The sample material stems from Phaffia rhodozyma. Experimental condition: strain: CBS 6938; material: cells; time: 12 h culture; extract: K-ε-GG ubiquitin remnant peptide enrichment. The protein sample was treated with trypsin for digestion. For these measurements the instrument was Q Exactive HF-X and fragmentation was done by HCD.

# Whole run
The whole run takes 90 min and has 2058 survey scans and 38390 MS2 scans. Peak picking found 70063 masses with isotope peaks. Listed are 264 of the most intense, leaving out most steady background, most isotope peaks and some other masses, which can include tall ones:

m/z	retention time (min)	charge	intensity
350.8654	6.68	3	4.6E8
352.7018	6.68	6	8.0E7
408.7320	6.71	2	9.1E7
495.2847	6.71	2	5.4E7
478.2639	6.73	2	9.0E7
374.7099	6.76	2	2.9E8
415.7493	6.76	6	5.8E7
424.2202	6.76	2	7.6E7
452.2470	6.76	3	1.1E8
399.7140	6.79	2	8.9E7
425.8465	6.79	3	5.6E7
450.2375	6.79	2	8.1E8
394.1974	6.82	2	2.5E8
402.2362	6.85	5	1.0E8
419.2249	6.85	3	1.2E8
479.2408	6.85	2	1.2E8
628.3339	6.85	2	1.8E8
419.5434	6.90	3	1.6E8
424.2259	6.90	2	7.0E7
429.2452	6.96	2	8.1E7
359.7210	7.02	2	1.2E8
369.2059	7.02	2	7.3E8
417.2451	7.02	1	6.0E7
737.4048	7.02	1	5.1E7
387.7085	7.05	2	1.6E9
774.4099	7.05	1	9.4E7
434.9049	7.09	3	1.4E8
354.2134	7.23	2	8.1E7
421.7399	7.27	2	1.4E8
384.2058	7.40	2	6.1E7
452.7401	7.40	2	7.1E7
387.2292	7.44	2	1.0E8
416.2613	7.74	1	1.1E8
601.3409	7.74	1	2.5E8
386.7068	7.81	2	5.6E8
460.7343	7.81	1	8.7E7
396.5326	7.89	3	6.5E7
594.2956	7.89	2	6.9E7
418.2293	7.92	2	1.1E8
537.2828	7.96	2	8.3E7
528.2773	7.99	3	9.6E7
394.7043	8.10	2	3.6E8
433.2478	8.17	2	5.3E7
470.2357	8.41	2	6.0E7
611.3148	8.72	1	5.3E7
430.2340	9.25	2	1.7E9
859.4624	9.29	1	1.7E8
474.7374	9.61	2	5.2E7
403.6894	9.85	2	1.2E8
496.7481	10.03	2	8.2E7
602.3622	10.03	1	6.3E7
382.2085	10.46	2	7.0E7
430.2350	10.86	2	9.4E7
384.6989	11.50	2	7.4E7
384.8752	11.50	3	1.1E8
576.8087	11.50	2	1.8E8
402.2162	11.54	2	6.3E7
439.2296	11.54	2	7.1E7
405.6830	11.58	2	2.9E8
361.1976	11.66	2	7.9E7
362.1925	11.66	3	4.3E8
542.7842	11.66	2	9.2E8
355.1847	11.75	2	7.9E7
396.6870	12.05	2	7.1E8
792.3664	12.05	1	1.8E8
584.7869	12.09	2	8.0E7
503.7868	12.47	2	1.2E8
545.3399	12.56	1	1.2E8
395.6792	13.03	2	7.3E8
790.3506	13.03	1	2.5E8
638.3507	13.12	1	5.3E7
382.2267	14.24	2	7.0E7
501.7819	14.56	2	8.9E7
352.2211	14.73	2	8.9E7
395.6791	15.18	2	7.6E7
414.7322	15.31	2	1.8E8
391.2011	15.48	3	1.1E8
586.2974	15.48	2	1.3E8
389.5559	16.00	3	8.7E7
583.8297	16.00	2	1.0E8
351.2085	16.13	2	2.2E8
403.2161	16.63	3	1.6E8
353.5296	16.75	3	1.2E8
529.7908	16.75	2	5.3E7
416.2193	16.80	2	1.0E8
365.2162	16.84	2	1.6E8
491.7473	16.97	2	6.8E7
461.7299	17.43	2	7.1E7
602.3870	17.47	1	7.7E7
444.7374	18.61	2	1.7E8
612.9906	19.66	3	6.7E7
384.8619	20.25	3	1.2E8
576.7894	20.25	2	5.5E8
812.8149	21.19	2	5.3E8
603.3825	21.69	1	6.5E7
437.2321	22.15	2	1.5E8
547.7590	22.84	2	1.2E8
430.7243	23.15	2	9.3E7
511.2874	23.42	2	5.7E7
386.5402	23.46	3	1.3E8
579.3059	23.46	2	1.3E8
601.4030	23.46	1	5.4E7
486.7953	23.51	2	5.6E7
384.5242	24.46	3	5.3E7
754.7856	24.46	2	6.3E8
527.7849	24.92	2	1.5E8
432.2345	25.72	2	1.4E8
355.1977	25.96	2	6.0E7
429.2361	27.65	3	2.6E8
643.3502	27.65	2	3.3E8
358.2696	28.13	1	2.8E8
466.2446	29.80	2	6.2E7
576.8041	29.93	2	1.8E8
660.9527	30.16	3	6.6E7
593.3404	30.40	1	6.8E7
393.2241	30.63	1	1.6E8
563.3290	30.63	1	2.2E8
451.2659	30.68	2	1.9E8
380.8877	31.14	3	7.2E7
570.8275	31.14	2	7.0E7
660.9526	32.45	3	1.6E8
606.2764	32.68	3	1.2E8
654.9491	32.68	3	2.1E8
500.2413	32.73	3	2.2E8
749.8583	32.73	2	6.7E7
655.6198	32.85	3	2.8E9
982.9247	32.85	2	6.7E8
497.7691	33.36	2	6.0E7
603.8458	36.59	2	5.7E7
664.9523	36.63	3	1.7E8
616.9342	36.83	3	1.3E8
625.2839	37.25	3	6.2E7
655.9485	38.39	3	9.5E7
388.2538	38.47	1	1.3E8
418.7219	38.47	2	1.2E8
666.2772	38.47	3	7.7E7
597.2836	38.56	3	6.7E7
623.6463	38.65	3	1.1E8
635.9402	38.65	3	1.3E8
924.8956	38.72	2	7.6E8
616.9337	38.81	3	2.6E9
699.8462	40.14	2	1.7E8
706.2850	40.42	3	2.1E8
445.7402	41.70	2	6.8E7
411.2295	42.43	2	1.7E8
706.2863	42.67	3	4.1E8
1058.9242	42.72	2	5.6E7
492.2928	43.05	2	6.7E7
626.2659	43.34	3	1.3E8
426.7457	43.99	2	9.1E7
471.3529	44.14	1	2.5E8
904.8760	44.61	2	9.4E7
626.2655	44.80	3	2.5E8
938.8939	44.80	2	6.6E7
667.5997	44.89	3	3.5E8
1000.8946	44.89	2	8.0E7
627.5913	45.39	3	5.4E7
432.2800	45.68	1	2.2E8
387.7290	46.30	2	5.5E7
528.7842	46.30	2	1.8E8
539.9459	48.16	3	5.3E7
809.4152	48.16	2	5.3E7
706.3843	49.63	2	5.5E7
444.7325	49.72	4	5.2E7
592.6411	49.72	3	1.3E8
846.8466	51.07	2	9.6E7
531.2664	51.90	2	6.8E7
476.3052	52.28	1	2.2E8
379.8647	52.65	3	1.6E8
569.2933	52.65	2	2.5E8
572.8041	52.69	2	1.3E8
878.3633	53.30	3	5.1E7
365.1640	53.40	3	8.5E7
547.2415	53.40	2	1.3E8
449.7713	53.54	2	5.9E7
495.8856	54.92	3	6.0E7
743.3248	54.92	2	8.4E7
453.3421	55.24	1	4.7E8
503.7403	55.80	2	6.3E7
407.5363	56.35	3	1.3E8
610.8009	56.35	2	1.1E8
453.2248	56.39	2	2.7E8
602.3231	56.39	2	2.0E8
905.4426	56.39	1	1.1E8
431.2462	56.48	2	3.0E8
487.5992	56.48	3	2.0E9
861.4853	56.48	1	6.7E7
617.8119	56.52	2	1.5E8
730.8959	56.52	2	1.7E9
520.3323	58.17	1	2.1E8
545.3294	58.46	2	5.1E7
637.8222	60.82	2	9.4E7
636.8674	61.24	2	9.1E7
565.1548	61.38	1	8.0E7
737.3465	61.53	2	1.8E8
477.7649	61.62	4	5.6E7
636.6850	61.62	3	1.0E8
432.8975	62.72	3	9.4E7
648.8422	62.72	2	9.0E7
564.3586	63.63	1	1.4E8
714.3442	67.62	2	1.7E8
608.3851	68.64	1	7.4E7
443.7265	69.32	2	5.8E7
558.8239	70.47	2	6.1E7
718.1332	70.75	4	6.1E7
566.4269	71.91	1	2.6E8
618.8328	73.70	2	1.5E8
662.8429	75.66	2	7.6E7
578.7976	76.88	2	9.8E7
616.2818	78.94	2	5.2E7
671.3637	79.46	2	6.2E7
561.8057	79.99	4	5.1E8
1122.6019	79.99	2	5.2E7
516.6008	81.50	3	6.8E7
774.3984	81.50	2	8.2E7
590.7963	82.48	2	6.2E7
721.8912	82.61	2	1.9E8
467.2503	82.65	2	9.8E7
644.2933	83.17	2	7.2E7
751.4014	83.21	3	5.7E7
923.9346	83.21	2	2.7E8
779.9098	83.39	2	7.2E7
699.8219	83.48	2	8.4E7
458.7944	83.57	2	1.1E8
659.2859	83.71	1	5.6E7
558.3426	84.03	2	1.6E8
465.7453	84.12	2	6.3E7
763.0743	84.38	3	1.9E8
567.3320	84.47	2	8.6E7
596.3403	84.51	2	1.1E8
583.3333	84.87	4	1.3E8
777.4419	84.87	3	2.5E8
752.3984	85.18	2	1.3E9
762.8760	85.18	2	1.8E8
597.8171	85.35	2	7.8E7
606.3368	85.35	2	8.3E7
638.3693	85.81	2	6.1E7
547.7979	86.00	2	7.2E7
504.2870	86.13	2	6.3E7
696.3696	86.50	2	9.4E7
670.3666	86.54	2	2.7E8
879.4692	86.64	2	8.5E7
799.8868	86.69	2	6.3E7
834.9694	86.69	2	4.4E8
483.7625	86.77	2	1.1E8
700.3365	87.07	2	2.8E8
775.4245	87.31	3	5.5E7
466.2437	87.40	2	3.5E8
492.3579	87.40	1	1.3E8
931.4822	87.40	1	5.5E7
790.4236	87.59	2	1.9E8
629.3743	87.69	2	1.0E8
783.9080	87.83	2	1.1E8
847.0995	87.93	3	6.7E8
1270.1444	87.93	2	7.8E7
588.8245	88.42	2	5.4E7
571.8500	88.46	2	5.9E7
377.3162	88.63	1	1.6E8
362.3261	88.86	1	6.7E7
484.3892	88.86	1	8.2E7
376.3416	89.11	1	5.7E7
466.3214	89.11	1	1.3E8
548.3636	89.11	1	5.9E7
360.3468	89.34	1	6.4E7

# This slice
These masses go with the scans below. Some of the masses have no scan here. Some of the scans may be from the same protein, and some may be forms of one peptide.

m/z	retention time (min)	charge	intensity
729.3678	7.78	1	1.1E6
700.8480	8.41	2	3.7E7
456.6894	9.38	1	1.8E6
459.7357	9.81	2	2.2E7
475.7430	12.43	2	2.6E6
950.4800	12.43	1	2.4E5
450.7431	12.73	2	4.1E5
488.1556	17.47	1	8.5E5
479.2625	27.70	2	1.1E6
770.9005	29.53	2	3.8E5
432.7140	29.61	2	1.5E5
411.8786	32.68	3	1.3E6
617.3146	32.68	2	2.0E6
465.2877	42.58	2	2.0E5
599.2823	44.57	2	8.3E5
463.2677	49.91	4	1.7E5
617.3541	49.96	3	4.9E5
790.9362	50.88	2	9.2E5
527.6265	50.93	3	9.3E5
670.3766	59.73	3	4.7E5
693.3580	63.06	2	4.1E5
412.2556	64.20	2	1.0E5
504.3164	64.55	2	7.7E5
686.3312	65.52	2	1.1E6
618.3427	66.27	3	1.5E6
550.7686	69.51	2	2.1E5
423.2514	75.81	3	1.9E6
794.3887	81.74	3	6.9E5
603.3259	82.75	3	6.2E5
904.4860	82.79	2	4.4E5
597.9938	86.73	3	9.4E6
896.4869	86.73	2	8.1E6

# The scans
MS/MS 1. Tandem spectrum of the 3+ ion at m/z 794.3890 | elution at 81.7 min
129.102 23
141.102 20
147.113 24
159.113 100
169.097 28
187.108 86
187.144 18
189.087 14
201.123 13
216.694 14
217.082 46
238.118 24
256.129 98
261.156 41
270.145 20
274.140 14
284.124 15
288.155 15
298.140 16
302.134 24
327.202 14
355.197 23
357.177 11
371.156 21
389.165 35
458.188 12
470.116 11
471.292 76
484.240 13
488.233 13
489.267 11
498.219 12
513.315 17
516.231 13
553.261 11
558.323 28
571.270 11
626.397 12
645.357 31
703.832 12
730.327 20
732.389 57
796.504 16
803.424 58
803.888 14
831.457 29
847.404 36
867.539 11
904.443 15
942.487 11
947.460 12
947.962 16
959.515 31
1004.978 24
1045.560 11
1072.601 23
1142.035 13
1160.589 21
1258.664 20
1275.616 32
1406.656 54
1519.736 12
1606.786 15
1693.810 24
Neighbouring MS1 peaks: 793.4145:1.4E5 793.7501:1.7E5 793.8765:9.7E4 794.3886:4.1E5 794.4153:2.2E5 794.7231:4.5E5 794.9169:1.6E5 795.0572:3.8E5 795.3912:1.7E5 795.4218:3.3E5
ID: VSSVDSISSIMDDK(+114.04)ASSSPLNK
Confidence in the match: 99%
From: alpha-1,3-glucan synthase (A0A0F7SQK3, Phaffia rhodozyma)
Assigned peaks: y1 147.113, y2 261.156, y4 471.292, y5 558.323, y6 645.357, y7 732.389, y8 803.424, y9 1045.560, y10 1160.589, y11 1275.616, y12 1406.656, y12++ 703.832, y13 1519.736, y14 1606.786, y14++ 803.888, y15 1693.810, y15++ 847.404, y17++ 947.460, y18++ 1004.978, b2 187.108, b3 274.140, b5 488.233, y1-H2O 129.102, b2-H2O 169.097, b3-H2O 256.129, b4-H2O 355.197, a2 159.113, int(SI) 201.123, int(SIS-H2O) 270.145, int(SVD-H2O) 284.124, int(SIS) 288.155, int(SVD) 302.134, int(SSVD) 389.165, y17++ M+1 947.962

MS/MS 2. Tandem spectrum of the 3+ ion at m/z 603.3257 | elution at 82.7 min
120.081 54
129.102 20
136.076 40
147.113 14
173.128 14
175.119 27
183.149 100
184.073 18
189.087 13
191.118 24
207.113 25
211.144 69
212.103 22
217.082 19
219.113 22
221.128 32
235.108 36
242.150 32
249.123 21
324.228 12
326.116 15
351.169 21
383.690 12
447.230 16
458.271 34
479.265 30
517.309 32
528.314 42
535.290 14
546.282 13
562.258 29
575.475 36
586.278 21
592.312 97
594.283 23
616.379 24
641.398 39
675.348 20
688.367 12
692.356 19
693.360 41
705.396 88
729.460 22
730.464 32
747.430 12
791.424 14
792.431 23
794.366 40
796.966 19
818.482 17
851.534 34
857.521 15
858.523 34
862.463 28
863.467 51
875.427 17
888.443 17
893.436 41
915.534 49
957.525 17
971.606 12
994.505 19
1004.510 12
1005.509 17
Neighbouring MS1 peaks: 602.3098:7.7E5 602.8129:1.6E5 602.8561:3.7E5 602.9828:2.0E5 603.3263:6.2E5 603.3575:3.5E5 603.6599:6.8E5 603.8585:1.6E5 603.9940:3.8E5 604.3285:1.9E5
ID: AEK(+114.04)TSYVPIIGALM(+15.99)GK
Confidence in the match: 99%
From: alpha-1,3-glucan synthase (A0A0F7SQK3, Phaffia rhodozyma)
Assigned peaks: y1 147.113, y3 351.169, y5 535.290, y6 592.312, y7 705.396, y8 818.482, y9 915.534, y9++ 458.271, b6 794.366, b7 893.436, y1-H2O 129.102, y6-CH4SO 528.314, y7-CH4SO 641.398, y7-NH3 688.367, y9-CH4SO 851.534, b7-H2O 875.427, int(IGA) 242.150, int(PII) 324.228, imm Y 136.076

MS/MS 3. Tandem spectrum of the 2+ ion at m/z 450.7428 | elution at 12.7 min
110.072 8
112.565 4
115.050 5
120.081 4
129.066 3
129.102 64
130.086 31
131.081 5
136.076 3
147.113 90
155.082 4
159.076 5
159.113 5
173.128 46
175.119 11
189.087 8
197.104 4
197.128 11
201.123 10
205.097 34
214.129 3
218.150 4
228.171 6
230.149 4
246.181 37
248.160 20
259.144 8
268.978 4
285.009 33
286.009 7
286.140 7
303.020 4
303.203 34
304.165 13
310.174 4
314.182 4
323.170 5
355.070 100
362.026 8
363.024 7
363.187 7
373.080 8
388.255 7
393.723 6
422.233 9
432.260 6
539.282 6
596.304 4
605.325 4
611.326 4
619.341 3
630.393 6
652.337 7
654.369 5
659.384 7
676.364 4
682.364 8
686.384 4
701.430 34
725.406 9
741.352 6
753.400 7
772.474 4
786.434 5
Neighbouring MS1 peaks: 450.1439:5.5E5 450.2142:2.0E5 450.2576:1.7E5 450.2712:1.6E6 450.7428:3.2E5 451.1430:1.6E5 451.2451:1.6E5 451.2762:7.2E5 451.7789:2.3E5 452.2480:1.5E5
ID: (-17.03)-QIAK(+114.04)DTK
Confidence in the match: 99%
From: alpha-1,3-glucan synthase (A0A0F7SQK3, Phaffia rhodozyma)
Assigned peaks: y1 147.113, y2 248.160, y3 363.187, y4 605.325, y5 676.364, y1-H2O 129.102, y1-NH3 130.086, y2-H2O 230.149, a2 197.128

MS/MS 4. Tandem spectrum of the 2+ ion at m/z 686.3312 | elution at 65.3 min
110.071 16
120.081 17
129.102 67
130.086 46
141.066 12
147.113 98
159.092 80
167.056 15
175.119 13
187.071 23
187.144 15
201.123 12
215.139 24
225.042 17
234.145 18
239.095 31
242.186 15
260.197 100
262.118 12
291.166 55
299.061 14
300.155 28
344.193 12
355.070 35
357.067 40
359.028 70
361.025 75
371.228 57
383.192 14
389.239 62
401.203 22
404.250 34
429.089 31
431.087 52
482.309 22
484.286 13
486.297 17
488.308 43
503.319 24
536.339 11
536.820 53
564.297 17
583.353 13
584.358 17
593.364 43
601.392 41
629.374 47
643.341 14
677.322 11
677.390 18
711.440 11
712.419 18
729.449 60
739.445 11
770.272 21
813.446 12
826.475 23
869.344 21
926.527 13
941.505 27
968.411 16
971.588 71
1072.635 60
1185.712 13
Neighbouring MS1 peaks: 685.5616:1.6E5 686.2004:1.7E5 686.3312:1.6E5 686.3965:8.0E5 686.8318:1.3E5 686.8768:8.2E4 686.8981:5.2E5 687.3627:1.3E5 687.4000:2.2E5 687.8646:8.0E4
ID: (+42.01)-SDWDSHVVIGSK
Confidence in the match: 99%
From: Mbf1-domain-containing protein (A0A0F7SQ58, Phaffia rhodozyma)
Assigned peaks: y1 147.113, y2 234.145, y3 291.166, y4 404.250, y5 503.319, y7 739.445, y8 826.475, y9 941.505, y10++ 564.297, b6 770.272, b7 869.344, b8 968.411, y1-H2O 129.102, y1-NH3 130.086, y5-NH3 486.297, parent-H2O++ 677.322, imm H 110.071, imm W 159.092

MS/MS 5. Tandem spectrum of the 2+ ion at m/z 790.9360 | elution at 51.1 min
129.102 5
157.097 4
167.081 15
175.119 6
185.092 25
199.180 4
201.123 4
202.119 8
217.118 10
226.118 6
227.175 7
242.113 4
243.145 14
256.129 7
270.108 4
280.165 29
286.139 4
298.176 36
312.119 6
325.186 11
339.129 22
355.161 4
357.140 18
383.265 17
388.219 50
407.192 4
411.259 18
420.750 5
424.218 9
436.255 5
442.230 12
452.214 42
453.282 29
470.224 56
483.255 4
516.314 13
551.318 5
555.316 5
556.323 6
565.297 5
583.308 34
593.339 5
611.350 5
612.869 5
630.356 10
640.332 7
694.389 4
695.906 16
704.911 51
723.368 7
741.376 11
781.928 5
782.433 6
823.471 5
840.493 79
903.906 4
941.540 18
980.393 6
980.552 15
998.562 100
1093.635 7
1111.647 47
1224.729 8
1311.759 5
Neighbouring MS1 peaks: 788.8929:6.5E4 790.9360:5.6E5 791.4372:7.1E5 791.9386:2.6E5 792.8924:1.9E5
ID: GDPSLIGTPLNKPGSK
Confidence in the match: 99%
From: Mbf1-domain-containing protein (A0A0F7SQ58, Phaffia rhodozyma)
Assigned peaks: y4 388.219, y5 516.314, y6 630.356, y8 840.493, y8++ 420.750, y9 941.540, y10 998.562, y11 1111.647, y11++ 556.323, y12 1224.729, y12++ 612.869, y13 1311.759, y14++ 704.911, b3 270.108, b4 357.140, b5 470.224, b6 583.308, b7 640.332, b8 741.376, y1-H2O 129.102, y2-NH3 217.118, y8-NH3 823.471, y10-H2O 980.552, y11-H2O 1093.635, y14-H2O++ 695.906, b4-H2O 339.129, b5-H2O 452.214, b6-H2O 565.297, b8-H2O 723.368, a3 242.113, a5 442.230, a6 555.316, parent-H2O++ 781.928, int(PS-CO) 157.097, int(PS-H2O) 167.081, int(PS) 185.092, int(LI-CO) 199.180, int(SL) 201.123, int(LI) 227.175, int(NK) 243.145, int(GTP) 256.129, int(PSL-H2O) 280.165, int(PSL) 298.176, int(PLN) 325.186, int(PSLI) 411.259, int(PLNK) 453.282, parent-H2O++ M+1 782.433

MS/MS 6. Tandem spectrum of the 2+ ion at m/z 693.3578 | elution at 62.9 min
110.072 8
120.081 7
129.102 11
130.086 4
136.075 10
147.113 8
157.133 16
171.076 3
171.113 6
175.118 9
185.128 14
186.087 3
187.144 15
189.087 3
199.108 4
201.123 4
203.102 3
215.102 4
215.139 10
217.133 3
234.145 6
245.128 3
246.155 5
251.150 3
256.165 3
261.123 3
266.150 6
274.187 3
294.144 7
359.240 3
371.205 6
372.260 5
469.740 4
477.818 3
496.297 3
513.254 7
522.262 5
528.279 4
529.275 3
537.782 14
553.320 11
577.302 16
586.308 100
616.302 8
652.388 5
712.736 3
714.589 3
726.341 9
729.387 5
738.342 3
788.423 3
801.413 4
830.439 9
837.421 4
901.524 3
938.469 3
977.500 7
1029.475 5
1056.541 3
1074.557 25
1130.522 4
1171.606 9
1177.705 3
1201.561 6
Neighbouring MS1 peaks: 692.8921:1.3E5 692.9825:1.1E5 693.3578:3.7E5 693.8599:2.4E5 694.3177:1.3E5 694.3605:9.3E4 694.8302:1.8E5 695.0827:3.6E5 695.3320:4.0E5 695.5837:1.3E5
ID: (+42.01)-ATPPFTLSSAHSK
Confidence in the match: 99%
From: DUF1348-domain-containing protein (A0A0F7SMA7, Phaffia rhodozyma)
Assigned peaks: y1 147.113, y2 234.145, y3 371.205, y5 529.275, y6 616.302, y7 729.387, y8 830.439, y9 977.500, y10 1074.557, y10++ 537.782, y11 1171.606, y11++ 586.308, b2 215.102, y1-H2O 129.102, y1-NH3 130.086, y10-H2O 1056.541, y11-H2O++ 577.302, b3-H2O 294.144, int(TP-CO) 171.113, int(TL-CO) 187.144, int(TP) 199.108, int(LS) 201.123, int(TL) 215.139, int(PF-CO) 217.133, int(PF) 245.128, imm H 110.072, imm F 120.081

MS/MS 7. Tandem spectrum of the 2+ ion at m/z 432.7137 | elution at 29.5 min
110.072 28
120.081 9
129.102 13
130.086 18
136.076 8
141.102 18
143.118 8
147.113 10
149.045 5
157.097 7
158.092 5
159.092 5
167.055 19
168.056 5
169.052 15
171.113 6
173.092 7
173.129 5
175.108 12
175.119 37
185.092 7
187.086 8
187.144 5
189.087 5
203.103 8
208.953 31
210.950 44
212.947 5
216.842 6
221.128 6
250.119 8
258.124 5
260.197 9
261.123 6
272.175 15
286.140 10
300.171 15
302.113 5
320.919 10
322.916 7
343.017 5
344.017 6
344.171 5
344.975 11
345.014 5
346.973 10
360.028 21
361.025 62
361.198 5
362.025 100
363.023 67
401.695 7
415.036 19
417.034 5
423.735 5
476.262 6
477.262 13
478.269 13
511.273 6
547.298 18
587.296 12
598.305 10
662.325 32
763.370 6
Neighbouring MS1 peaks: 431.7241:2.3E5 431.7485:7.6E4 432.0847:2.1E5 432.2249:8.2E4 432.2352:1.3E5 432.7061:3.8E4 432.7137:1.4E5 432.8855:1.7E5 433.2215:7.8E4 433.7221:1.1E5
ID: TTDSVWR
Confidence in the match: 99%
From: DUF1348-domain-containing protein (A0A0F7SMA7, Phaffia rhodozyma)
Assigned peaks: y1 175.119, y2 361.198, y4 547.298, y5 662.325, y6 763.370, b2 203.103, y1-NH3 158.092, y2-NH3 344.171, b2-H2O 185.092, a2 175.108, imm W 159.092

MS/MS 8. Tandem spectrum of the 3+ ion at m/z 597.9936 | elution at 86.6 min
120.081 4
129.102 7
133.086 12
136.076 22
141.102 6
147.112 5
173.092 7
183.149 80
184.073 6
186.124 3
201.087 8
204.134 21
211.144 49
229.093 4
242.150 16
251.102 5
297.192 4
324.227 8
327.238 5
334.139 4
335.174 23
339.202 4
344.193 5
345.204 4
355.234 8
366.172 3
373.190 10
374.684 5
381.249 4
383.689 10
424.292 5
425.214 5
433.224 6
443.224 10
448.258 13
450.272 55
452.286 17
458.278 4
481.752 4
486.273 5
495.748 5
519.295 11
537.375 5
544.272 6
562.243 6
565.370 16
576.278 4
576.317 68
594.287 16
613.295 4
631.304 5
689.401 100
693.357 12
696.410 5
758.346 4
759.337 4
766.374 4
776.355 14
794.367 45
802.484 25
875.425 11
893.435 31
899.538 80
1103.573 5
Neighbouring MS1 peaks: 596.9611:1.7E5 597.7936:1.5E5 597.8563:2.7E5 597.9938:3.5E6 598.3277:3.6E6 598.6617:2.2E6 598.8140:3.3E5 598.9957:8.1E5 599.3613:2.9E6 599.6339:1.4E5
Against scan 2, this peptide measures about 16.00 Da lighter. Shared peaks include that scan's b6, b7 and y1. Moved by the same mass: scan 2's y3 to 335.174, y5 to 519.295, y6 to 576.317, y7 to 689.401, y8 to 802.484.
ID: AEK(+114.04)TSYVPIIGALMGK
Confidence in the match: 99%
From: alpha-1,3-glucan synthase (A0A0F7SQK3, Phaffia rhodozyma)
Assigned peaks: y1 147.112, y2 204.134, y3 335.174, y4 448.258, y5 519.295, y6 576.317, y7 689.401, y7++ 345.204, y8 802.484, y9 899.538, y9++ 450.272, b2 201.087, b3 443.224, b4 544.272, b5 631.304, b6 794.367, b7 893.435, b8++ 495.748, b9 1103.573, y1-H2O 129.102, y2-H2O 186.124, b3-H2O 425.214, b5-H2O 613.295, b6-H2O 776.355, b7-H2O 875.425, a2 173.092, a6 766.374, int(PI-CO) 183.149, int(PI) 211.144, int(IGA) 242.150, int(SY) 251.102, int(PII) 324.227, int(K(+114.04)T) 344.193, int(IIGA) 355.234, int(GALM) 373.190, int(PIIG) 381.249, int(PIIGA) 452.286, int(PIIGAL) 565.370, int(K(+114.04)TSY) 594.287, imm Y 136.076

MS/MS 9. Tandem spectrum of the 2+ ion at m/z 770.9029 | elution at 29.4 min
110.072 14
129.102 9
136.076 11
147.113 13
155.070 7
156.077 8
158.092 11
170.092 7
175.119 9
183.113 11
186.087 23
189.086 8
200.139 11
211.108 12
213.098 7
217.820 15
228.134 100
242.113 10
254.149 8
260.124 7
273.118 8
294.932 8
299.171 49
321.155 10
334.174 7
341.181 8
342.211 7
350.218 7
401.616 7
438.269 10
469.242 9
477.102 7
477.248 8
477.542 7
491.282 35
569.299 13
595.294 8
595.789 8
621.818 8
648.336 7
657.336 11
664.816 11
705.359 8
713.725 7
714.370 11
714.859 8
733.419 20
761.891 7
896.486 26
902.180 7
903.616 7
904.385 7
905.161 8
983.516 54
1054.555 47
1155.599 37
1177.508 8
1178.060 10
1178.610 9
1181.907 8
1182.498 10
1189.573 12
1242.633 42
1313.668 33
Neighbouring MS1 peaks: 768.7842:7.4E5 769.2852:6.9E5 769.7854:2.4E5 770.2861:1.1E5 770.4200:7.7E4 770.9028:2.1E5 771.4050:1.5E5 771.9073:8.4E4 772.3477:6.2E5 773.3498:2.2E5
ID: INASTASYK(+114.04)GSSIK
Confidence in the match: 99%
From: alpha-1,3-glucan synthase (A0A0F7SQK3, Phaffia rhodozyma)
Assigned peaks: y1 147.113, y5 491.282, y6 733.419, y7 896.486, y8 983.516, y9 1054.555, y10 1155.599, y11 1242.633, y11++ 621.818, y12 1313.668, y12++ 657.336, b2 228.134, b3 299.171, y1-H2O 129.102, y10-H2O++ 569.299, y12-H2O++ 648.336, y13-H2O++ 705.359, b2-NH3 211.108, b5-H2O 469.242, a2 200.139, parent-H2O++ 761.891, int(NA-CO) 158.092, int(NA) 186.087, int(ST) 189.086, int(AST-H2O) 242.113, int(AST) 260.124, int(NAS) 273.118, imm Y 136.076

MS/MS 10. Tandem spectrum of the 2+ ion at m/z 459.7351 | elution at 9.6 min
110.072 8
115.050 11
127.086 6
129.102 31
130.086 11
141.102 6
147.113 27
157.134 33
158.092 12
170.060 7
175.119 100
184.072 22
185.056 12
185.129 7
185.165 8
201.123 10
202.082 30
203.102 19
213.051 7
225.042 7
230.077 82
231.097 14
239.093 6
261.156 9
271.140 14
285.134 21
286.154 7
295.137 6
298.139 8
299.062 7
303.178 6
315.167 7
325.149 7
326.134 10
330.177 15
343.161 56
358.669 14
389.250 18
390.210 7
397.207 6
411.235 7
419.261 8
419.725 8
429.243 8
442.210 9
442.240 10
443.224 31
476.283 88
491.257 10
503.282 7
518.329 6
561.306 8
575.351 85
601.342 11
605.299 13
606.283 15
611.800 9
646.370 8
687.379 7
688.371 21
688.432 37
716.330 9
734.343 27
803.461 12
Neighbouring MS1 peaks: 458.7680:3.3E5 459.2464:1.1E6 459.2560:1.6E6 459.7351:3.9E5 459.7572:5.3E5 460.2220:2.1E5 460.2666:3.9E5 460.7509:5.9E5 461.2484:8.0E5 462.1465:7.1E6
ID: TESAVNAAR
Confidence in the match: 45%
From: Mbf1-domain-containing protein (A0A0F7SQ58, Phaffia rhodozyma), if the peptide is right
Assigned peaks: y1 175.119, y6 601.342, y7 688.371, b2 231.097, y1-NH3 158.092, a2 203.102

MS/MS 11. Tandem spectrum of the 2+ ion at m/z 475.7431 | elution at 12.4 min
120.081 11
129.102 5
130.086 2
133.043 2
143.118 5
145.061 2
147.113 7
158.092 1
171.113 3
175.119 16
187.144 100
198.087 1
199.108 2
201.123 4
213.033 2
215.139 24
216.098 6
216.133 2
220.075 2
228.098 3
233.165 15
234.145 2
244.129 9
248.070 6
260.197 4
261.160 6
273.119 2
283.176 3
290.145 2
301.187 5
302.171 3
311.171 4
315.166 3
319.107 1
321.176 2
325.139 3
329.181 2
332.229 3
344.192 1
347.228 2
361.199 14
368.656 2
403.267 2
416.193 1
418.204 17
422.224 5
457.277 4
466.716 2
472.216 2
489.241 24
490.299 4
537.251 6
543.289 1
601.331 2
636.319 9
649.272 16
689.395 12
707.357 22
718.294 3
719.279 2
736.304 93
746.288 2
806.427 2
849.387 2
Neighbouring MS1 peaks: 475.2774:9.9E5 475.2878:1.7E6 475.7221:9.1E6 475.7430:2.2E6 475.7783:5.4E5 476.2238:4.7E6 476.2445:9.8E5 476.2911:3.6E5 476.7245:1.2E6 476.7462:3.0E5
ID: SGVAVDTSSK
Confidence in the match: 90%
From: Mbf1-domain-containing protein (A0A0F7SQ58, Phaffia rhodozyma)
Assigned peaks: y1 147.113, y2 234.145, y3 321.176, y4 422.224, y5 537.251, y6 636.319, y7 707.357, y8 806.427, b2 145.061, b3 244.129, b4 315.166, y1-H2O 129.102, y1-NH3 130.086, a3 216.133
Apparently also in the isolation window: TLSC(+57.02)AGADR, 2+, precursor 475.72. Ions: y1 175.119, b2 215.139, y2 290.145, b3 302.171, y4 418.204, y5 489.241, y6 649.272, y7 736.304, y8 849.387

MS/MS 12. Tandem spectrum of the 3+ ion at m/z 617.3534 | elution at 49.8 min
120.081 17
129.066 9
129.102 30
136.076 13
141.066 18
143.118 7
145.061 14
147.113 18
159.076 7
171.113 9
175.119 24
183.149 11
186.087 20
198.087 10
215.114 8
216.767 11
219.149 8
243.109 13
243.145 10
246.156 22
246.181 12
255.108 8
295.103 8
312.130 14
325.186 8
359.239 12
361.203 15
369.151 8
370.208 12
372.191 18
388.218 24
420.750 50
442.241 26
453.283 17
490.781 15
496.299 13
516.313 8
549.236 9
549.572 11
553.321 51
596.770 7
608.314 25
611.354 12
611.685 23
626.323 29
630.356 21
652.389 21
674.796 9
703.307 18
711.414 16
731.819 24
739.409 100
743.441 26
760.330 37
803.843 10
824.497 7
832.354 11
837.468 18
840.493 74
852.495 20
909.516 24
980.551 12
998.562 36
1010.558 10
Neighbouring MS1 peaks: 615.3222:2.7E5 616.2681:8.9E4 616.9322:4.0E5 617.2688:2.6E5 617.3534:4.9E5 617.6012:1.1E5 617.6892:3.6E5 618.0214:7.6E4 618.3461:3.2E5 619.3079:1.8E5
Against scan 5, the neutral mass is about 269.18 Da heavier. Recurring here: scan 5's y4, y5, y6, y8, y8++ and y10. Moved by the same mass: that scan's b4 to 626.323 (b6 here), b5 to 739.409 (b7 here), b6 to 852.495 (b8 here), b7 to 909.516 (b9 here), b8 to 1010.558 (b10 here).
ID: LRGDPSLIGTPLNKPGSK
Confidence in the match: 99%
From: Mbf1-domain-containing protein (A0A0F7SQ58, Phaffia rhodozyma)
Assigned peaks: y1 147.113, y4 388.218, y5 516.313, y6 630.356, y7 743.441, y8 840.493, y8++ 420.750, y10 998.562, b4 442.241, b6 626.323, b7 739.409, b7++ 370.208, b8 852.495, b9 909.516, b10 1010.558, y1-H2O 129.102, y10-H2O 980.551, y10-H2O++ 490.781, b6-H2O 608.314, b7-H2O++ 361.203, a7 711.414, a8 824.497, parent-H2O+++ 611.354, parent-NH3+++ 611.685, int(GT-H2O) 141.066, int(IG-CO) 143.118, int(GS) 145.061, int(GT) 159.076, int(IG) 171.113, int(NK) 243.145, int(PLN) 325.186, int(PLNK) 453.283

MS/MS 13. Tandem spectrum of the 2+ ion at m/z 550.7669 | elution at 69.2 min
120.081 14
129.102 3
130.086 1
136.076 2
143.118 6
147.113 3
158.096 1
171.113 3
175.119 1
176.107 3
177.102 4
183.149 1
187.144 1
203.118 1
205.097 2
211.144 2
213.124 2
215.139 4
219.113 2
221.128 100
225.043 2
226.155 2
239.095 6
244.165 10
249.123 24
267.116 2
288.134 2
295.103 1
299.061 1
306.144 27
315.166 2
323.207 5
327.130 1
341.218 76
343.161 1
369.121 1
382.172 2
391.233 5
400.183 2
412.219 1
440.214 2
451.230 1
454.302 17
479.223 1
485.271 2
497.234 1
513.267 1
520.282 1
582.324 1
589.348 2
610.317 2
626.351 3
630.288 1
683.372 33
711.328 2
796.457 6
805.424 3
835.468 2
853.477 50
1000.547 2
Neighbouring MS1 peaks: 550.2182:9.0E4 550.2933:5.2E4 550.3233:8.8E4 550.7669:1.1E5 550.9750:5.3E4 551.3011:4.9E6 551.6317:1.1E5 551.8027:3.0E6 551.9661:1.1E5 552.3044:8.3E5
ID: ELFSFSENK
Confidence in the match: 90%
From: DUF1348-domain-containing protein (A0A0F7SMA7, Phaffia rhodozyma)
Assigned peaks: y1 147.113, b6 711.328, y1-H2O 129.102, y1-NH3 130.086, a2 215.139, imm F 120.081
Apparently also in the isolation window: TFGIGGDLPPK, 2+, precursor 551.30. Ions: y2 244.165, b2 249.123, b3 306.144, y3 341.218, y4 454.302, y6 626.351, y7 683.372, y8 796.457, y9 853.477, y10 1000.547

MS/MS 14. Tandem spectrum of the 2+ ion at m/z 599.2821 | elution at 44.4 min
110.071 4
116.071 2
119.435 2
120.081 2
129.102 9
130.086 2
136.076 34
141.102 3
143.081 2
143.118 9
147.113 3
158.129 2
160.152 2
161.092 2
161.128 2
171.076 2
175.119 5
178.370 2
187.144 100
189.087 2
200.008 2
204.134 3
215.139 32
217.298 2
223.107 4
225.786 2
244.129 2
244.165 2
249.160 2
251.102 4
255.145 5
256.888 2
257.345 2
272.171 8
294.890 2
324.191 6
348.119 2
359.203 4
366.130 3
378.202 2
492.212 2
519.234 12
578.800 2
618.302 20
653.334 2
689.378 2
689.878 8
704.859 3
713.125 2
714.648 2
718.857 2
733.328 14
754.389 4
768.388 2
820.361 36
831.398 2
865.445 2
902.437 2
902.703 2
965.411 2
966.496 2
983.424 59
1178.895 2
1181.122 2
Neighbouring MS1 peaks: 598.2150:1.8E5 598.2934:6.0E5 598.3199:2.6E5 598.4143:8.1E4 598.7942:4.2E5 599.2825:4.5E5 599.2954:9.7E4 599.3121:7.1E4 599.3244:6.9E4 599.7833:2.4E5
ID: TLYSDVC(+57.02)SPR
Confidence in the match: 99%
From: Uncharacterized protein (A0A0F7SFX0, Phaffia rhodozyma)
Assigned peaks: y1 175.119, y2 272.171, y3 359.203, y4 519.234, y5 618.302, y6 733.328, y7 820.361, y8 983.424, y8++ 492.212, b2 215.139, b3 378.202, y2-NH3 255.145, y8-H2O 965.411, a2 187.144, int(YS-CO) 223.107, int(YS) 251.102, int(YSD-H2O) 348.119, int(YSD) 366.130, imm Y 136.076

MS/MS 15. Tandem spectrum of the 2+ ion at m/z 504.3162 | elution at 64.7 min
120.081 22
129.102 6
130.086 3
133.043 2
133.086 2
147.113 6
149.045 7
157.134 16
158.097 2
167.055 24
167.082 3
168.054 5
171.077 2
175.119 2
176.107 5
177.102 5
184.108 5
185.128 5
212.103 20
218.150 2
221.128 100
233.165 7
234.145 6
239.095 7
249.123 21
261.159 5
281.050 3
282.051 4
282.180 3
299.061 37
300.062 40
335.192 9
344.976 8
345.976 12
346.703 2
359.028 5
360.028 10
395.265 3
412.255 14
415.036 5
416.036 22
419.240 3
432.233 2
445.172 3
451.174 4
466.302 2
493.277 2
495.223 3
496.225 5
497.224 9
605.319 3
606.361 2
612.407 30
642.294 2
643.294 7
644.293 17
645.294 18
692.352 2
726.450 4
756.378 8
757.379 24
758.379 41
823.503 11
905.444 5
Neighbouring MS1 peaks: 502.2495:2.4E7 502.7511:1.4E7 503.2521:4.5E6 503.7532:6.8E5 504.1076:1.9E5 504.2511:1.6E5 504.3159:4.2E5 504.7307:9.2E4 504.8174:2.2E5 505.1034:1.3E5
ID: AIPNPALLAK
Confidence in the match: 90%
From: Mbf1-domain-containing protein (A0A0F7SQ58, Phaffia rhodozyma)
Assigned peaks: y1 147.113, y2 218.150, y6 612.407, y7 726.450, y8 823.503, y8++ 412.255, b2 185.128, b3 282.180, b5 493.277, y1-H2O 129.102, y1-NH3 130.086, a2 157.134

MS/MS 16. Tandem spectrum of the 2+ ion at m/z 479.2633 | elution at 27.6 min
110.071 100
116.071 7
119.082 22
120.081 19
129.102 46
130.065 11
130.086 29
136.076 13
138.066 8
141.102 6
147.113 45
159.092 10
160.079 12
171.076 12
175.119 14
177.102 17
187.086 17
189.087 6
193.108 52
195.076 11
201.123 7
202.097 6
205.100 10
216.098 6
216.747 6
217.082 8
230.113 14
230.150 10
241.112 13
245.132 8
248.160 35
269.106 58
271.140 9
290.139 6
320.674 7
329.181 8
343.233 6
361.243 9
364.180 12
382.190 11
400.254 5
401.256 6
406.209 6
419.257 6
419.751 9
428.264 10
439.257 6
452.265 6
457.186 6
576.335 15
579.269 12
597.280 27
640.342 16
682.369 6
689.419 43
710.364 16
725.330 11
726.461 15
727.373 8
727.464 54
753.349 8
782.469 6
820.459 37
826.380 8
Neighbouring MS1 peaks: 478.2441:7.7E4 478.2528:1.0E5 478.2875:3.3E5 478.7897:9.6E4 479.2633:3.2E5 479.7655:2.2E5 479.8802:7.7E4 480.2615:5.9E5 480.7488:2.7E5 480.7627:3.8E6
ID: HMLSQLTK
Confidence in the match: 99%
From: alpha-1,3-glucan synthase (A0A0F7SQK3, Phaffia rhodozyma)
Assigned peaks: y1 147.113, y2 248.160, y3 361.243, y5 576.335, y6 689.419, y7 820.459, b2 269.106, b3 382.190, b5 597.280, b6 710.364, b7++ 406.209, y1-H2O 129.102, y1-NH3 130.086, y2-H2O 230.150, y3-H2O 343.233, b3-H2O 364.180, b5-H2O 579.269, b5-H2O++ 290.139, a2 241.112, a6 682.369, int(LS) 201.123, int(SQ) 216.098, int(ML) 245.132, int(LSQ) 329.181, imm H 110.071

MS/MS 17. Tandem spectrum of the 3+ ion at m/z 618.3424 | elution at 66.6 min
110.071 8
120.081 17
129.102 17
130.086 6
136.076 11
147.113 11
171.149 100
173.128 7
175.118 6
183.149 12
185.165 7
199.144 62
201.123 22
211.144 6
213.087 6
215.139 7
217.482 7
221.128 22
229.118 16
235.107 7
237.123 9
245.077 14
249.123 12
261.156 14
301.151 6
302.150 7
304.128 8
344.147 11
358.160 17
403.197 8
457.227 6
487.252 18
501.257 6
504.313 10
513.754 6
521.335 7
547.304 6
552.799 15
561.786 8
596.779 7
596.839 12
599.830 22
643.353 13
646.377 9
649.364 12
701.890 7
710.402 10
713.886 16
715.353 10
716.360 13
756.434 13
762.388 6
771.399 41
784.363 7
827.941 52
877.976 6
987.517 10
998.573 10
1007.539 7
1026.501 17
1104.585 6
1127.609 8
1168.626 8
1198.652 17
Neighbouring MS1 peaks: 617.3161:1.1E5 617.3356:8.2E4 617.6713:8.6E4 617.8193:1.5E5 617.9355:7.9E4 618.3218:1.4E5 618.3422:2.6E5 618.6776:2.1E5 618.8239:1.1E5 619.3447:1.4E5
ID: VVIDEVAEK(+114.04)LRPENK
Confidence in the match: 99%
From: alpha-1,3-glucan synthase (A0A0F7SQK3, Phaffia rhodozyma)
Assigned peaks: y1 147.113, y2 261.156, y4 487.252, y5 643.353, y6 756.434, y7 998.573, y8 1127.609, y9 1198.652, y9++ 599.830, y10++ 649.364, y11++ 713.886, y12++ 771.399, y13++ 827.941, b2 199.144, y1-H2O 129.102, y1-NH3 130.086, y12-H2O++ 762.388, a2 171.149, int(ID-CO) 201.123, int(ID) 229.118, int(DE) 245.077, int(DEV) 344.147, int(IDE) 358.160, int(VIDE) 457.227

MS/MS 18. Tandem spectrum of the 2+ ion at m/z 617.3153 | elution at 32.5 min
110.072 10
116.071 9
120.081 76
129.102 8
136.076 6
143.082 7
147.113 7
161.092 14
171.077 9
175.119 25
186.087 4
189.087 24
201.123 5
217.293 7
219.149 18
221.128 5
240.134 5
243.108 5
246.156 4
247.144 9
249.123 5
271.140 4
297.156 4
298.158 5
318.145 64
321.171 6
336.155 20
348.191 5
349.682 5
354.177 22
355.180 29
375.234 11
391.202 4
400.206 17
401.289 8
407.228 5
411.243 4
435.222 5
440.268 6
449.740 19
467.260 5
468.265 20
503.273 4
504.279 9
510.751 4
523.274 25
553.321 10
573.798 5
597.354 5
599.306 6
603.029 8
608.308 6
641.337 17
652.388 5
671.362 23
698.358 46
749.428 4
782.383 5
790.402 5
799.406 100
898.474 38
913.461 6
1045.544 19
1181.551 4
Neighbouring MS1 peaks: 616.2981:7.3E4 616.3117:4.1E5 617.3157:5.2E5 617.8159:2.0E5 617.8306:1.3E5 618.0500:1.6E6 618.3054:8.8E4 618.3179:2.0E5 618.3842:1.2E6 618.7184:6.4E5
ID: STFVTGHESIR
Confidence in the match: 99%
From: DUF1348-domain-containing protein (A0A0F7SMA7, Phaffia rhodozyma)
Assigned peaks: y1 175.119, y3 375.234, y4 504.279, y5 641.337, y5++ 321.171, y6 698.358, y6++ 349.682, y7 799.406, y7++ 400.206, y8 898.474, y8++ 449.740, y9 1045.544, y9++ 523.274, y10++ 573.798, b2 189.087, b3 336.155, b4 435.222, y7-NH3 782.383, y7-H2O++ 391.202, b2-H2O 171.077, b3-H2O 318.145, a2 161.092, a4 407.228, parent-H2O++ 608.308, int(VT) 201.123, int(FV-CO) 219.149, int(TF-CO) 221.128, int(FV) 247.144, int(TF) 249.123, int(TFV) 348.191, imm H 110.072, imm F 120.081

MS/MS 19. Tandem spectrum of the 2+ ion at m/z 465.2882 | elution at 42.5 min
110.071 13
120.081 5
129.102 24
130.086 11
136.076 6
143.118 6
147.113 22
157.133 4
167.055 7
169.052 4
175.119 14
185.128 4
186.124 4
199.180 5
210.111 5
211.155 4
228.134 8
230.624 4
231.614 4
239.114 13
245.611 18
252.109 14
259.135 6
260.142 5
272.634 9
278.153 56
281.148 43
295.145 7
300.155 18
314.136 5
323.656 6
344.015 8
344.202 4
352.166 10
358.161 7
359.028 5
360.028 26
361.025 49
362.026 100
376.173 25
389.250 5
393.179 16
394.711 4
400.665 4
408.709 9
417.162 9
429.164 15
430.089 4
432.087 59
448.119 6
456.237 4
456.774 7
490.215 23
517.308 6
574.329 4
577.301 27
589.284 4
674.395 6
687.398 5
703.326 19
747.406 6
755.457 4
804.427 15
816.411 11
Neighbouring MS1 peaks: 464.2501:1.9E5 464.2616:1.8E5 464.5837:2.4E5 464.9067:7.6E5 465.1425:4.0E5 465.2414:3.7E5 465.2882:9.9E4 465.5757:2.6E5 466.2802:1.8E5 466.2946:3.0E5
ID: RVREITR
Confidence in the match: 50%
Lower-ranked matches: RVPAFLAR [5%]
The evidence is split between these peptides.
Assigned peaks (best match): y1 175.119, y3 389.250, y5 674.395, b6 755.457, parent-NH3++ 456.774
Apparently also in the isolation window: THHNVGGLLADMK, 3+, precursor 464.91. Ions: y1 147.113, b2 239.114, y2 278.153, b3 376.173, y3 393.179, b4 490.215, y5 577.301, b5 589.284, b7 703.326, y7 747.406, y8 804.427, b8 816.411

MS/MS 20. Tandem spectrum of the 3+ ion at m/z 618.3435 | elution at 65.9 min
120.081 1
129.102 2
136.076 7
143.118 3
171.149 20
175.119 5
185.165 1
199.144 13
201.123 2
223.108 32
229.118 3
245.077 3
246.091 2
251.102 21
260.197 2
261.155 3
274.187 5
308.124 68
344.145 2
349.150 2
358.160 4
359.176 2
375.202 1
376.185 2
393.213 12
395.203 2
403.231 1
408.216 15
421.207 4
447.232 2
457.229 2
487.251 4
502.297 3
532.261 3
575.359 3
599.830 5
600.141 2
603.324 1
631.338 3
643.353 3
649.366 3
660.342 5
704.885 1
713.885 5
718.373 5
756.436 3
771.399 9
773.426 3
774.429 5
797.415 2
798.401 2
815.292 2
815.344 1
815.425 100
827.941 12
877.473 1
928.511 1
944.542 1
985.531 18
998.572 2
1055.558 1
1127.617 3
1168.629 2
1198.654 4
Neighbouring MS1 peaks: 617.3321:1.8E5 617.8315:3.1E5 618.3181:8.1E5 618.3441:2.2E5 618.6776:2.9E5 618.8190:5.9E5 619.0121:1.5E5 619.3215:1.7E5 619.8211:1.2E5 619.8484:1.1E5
Same precursor as scan 17. The peaks in common include that scan's y7, y8, y9, y9++, y10++, y11++, y12++ and y13++.
ID: VVIDEVAEK(+114.04)LRPENK
Confidence in the match: 99%
From: alpha-1,3-glucan synthase (A0A0F7SQK3, Phaffia rhodozyma)
Assigned peaks: y2 261.155, y4 487.251, y5 643.353, y6 756.436, y7 998.572, y8 1127.617, y9 1198.654, y9++ 599.830, y10++ 649.366, y11++ 713.885, y12++ 771.399, y13++ 827.941, y14++ 877.473, b2 199.144, y1-H2O 129.102, y11-H2O++ 704.885, a2 171.149

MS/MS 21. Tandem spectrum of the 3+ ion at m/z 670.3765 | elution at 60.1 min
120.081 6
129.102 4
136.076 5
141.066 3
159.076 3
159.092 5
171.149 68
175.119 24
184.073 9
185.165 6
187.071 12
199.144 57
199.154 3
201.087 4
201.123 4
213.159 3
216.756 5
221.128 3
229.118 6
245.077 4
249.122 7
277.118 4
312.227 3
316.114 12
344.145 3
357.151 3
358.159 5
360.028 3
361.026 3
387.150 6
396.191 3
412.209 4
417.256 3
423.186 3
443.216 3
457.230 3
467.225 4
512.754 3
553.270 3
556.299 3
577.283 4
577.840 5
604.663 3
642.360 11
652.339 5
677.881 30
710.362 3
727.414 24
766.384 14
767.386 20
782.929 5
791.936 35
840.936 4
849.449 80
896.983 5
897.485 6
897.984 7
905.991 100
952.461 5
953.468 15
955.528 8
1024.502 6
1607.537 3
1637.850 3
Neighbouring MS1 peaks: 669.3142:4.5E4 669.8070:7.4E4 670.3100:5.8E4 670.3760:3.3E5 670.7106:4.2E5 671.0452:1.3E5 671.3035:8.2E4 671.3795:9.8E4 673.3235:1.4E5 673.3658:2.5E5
Against scan 20, this peptide measures about 156.10 Da heavier. Recurring here: that scan's b2. Shifted by that mass, divided by the ion's charge: that scan's y2 to 417.256 (y3 here), y9++ to 677.881 (y10++ here), y10++ to 727.414 (y11++ here), y11++ to 791.936 (y12++ here), y12++ to 849.449 (y13++ here).
ID: VVIDEVAEK(+114.04)LRPENKR
Confidence in the match: 80%
Lower-ranked matches: VVIDEVAEKLRPENK(+114.04)R [20%]
The site of the modification is ambiguous.
From: alpha-1,3-glucan synthase (A0A0F7SQK3, Phaffia rhodozyma)
Assigned peaks (best match): y1 175.119, y3 417.256, y8++ 577.840, y9++ 642.360, y10++ 677.881, y11++ 727.414, y12++ 791.936, y13++ 849.449, y14++ 905.991, y15++ 955.528, b2 199.144, b3 312.227, b5 556.299, y12-H2O++ 782.929, y13-NH3++ 840.936, y14-H2O++ 896.983, y14-NH3++ 897.485, a2 171.149, int(VI-CO) 185.165, int(AE) 201.087, int(ID-CO) 201.123, int(VI) 213.159, int(ID) 229.118, int(DE) 245.077, int(DEV) 344.145, int(IDE) 358.159, int(VIDE) 457.230, y14-NH3++ M+1 897.984

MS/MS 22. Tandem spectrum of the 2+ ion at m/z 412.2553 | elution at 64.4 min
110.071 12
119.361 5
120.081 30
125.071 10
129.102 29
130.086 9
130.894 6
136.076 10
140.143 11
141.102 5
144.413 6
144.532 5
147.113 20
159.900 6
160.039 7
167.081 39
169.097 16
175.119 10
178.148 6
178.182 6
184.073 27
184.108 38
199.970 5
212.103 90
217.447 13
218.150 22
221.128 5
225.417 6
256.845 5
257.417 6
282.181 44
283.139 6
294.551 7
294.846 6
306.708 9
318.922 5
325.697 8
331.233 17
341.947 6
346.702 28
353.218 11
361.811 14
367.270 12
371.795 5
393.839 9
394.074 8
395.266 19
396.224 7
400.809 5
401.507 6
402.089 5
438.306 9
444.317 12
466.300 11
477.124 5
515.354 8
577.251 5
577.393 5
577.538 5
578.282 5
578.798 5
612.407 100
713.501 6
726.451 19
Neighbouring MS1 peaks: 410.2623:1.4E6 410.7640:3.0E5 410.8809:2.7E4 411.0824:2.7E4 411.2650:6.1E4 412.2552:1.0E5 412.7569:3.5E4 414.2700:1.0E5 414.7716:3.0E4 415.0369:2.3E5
Against scan 15, the neutral mass is about 184.12 Da lighter. The peaks in common include that scan's y1, y2, y6 and y7.
ID: PNPALLAK
Confidence in the match: 99%
From: Mbf1-domain-containing protein (A0A0F7SQ58, Phaffia rhodozyma)
Assigned peaks: y1 147.113, y2 218.150, y3 331.233, y4 444.317, y5 515.354, y6 612.407, y6++ 306.708, y7 726.451, b2 212.103, y1-H2O 129.102, y1-NH3 130.086, a2 184.108, int(PAL) 282.181, int(NPA) 283.139, int(PALL) 395.266, int(NPAL) 396.224, int(PALLA) 466.300

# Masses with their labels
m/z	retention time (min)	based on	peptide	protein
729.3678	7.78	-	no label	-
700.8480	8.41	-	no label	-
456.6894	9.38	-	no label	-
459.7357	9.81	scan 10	TESAVNAAR (only a guess)	Mbf1-domain-containing protein (A0A0F7SQ58), if the peptide is right
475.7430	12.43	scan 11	SGVAVDTSSK	Mbf1-domain-containing protein (A0A0F7SQ58)
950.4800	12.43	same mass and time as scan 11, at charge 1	SGVAVDTSSK	Mbf1-domain-containing protein (A0A0F7SQ58)
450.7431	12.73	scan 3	(-17.03)-QIAK(+114.04)DTK	alpha-1,3-glucan synthase (A0A0F7SQK3)
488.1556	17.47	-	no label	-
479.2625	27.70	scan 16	HMLSQLTK	alpha-1,3-glucan synthase (A0A0F7SQK3)
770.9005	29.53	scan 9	INASTASYK(+114.04)GSSIK	alpha-1,3-glucan synthase (A0A0F7SQK3)
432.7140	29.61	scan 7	TTDSVWR	DUF1348-domain-containing protein (A0A0F7SMA7)
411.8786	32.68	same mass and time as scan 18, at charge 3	STFVTGHESIR	DUF1348-domain-containing protein (A0A0F7SMA7)
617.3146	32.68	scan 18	STFVTGHESIR	DUF1348-domain-containing protein (A0A0F7SMA7)
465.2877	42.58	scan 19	RVREITR (uncertain)	-
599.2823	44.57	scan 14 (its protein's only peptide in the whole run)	TLYSDVC(+57.02)SPR	Uncharacterized protein (A0A0F7SFX0) (rests on one peptide)
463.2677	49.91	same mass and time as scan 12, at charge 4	LRGDPSLIGTPLNKPGSK	Mbf1-domain-containing protein (A0A0F7SQ58)
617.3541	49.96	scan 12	LRGDPSLIGTPLNKPGSK	Mbf1-domain-containing protein (A0A0F7SQ58)
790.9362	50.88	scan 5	GDPSLIGTPLNKPGSK	Mbf1-domain-containing protein (A0A0F7SQ58)
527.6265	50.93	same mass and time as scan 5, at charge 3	GDPSLIGTPLNKPGSK	Mbf1-domain-containing protein (A0A0F7SQ58)
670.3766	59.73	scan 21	VVIDEVAEK(+114.04)LRPENKR (site uncertain)	alpha-1,3-glucan synthase (A0A0F7SQK3)
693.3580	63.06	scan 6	(+42.01)-ATPPFTLSSAHSK	DUF1348-domain-containing protein (A0A0F7SMA7)
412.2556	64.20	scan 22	PNPALLAK	Mbf1-domain-containing protein (A0A0F7SQ58)
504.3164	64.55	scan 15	AIPNPALLAK	Mbf1-domain-containing protein (A0A0F7SQ58)
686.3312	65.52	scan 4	(+42.01)-SDWDSHVVIGSK	Mbf1-domain-containing protein (A0A0F7SQ58)
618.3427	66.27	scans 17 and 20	VVIDEVAEK(+114.04)LRPENK	alpha-1,3-glucan synthase (A0A0F7SQK3)
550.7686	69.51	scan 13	ELFSFSENK	DUF1348-domain-containing protein (A0A0F7SMA7)
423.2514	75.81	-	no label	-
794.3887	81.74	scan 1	VSSVDSISSIMDDK(+114.04)ASSSPLNK	alpha-1,3-glucan synthase (A0A0F7SQK3)
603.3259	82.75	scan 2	AEK(+114.04)TSYVPIIGALM(+15.99)GK	alpha-1,3-glucan synthase (A0A0F7SQK3)
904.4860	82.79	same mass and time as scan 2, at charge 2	AEK(+114.04)TSYVPIIGALM(+15.99)GK	alpha-1,3-glucan synthase (A0A0F7SQK3)
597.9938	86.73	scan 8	AEK(+114.04)TSYVPIIGALMGK	alpha-1,3-glucan synthase (A0A0F7SQK3)
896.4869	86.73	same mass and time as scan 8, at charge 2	AEK(+114.04)TSYVPIIGALMGK	alpha-1,3-glucan synthase (A0A0F7SQK3)

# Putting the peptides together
- Scans 1, 2, 3, 8, 9, 16, 17, 20 and 21: 7 peptides of alpha-1,3-glucan synthase (A0A0F7SQK3, Phaffia rhodozyma). These scans cover residues 1104-1119, 1423-1438, 1583-1590, 1735-1741, 1765-1786 and 1840-1853 of its 2346 residues.
- Scans 4, 5, 11, 12, 15 and 22: 6 peptides of Mbf1-domain-containing protein (A0A0F7SQ58, Phaffia rhodozyma). These scans cover residues 2-13, 32-41, 118-127 and 136-153 of its 154 residues. Scan 10 may belong here too.
- Scans 6, 7, 13 and 18: 4 peptides of DUF1348-domain-containing protein (A0A0F7SMA7, Phaffia rhodozyma). These scans cover residues 2-14, 35-41, 44-54 and 72-80 of its 160 residues.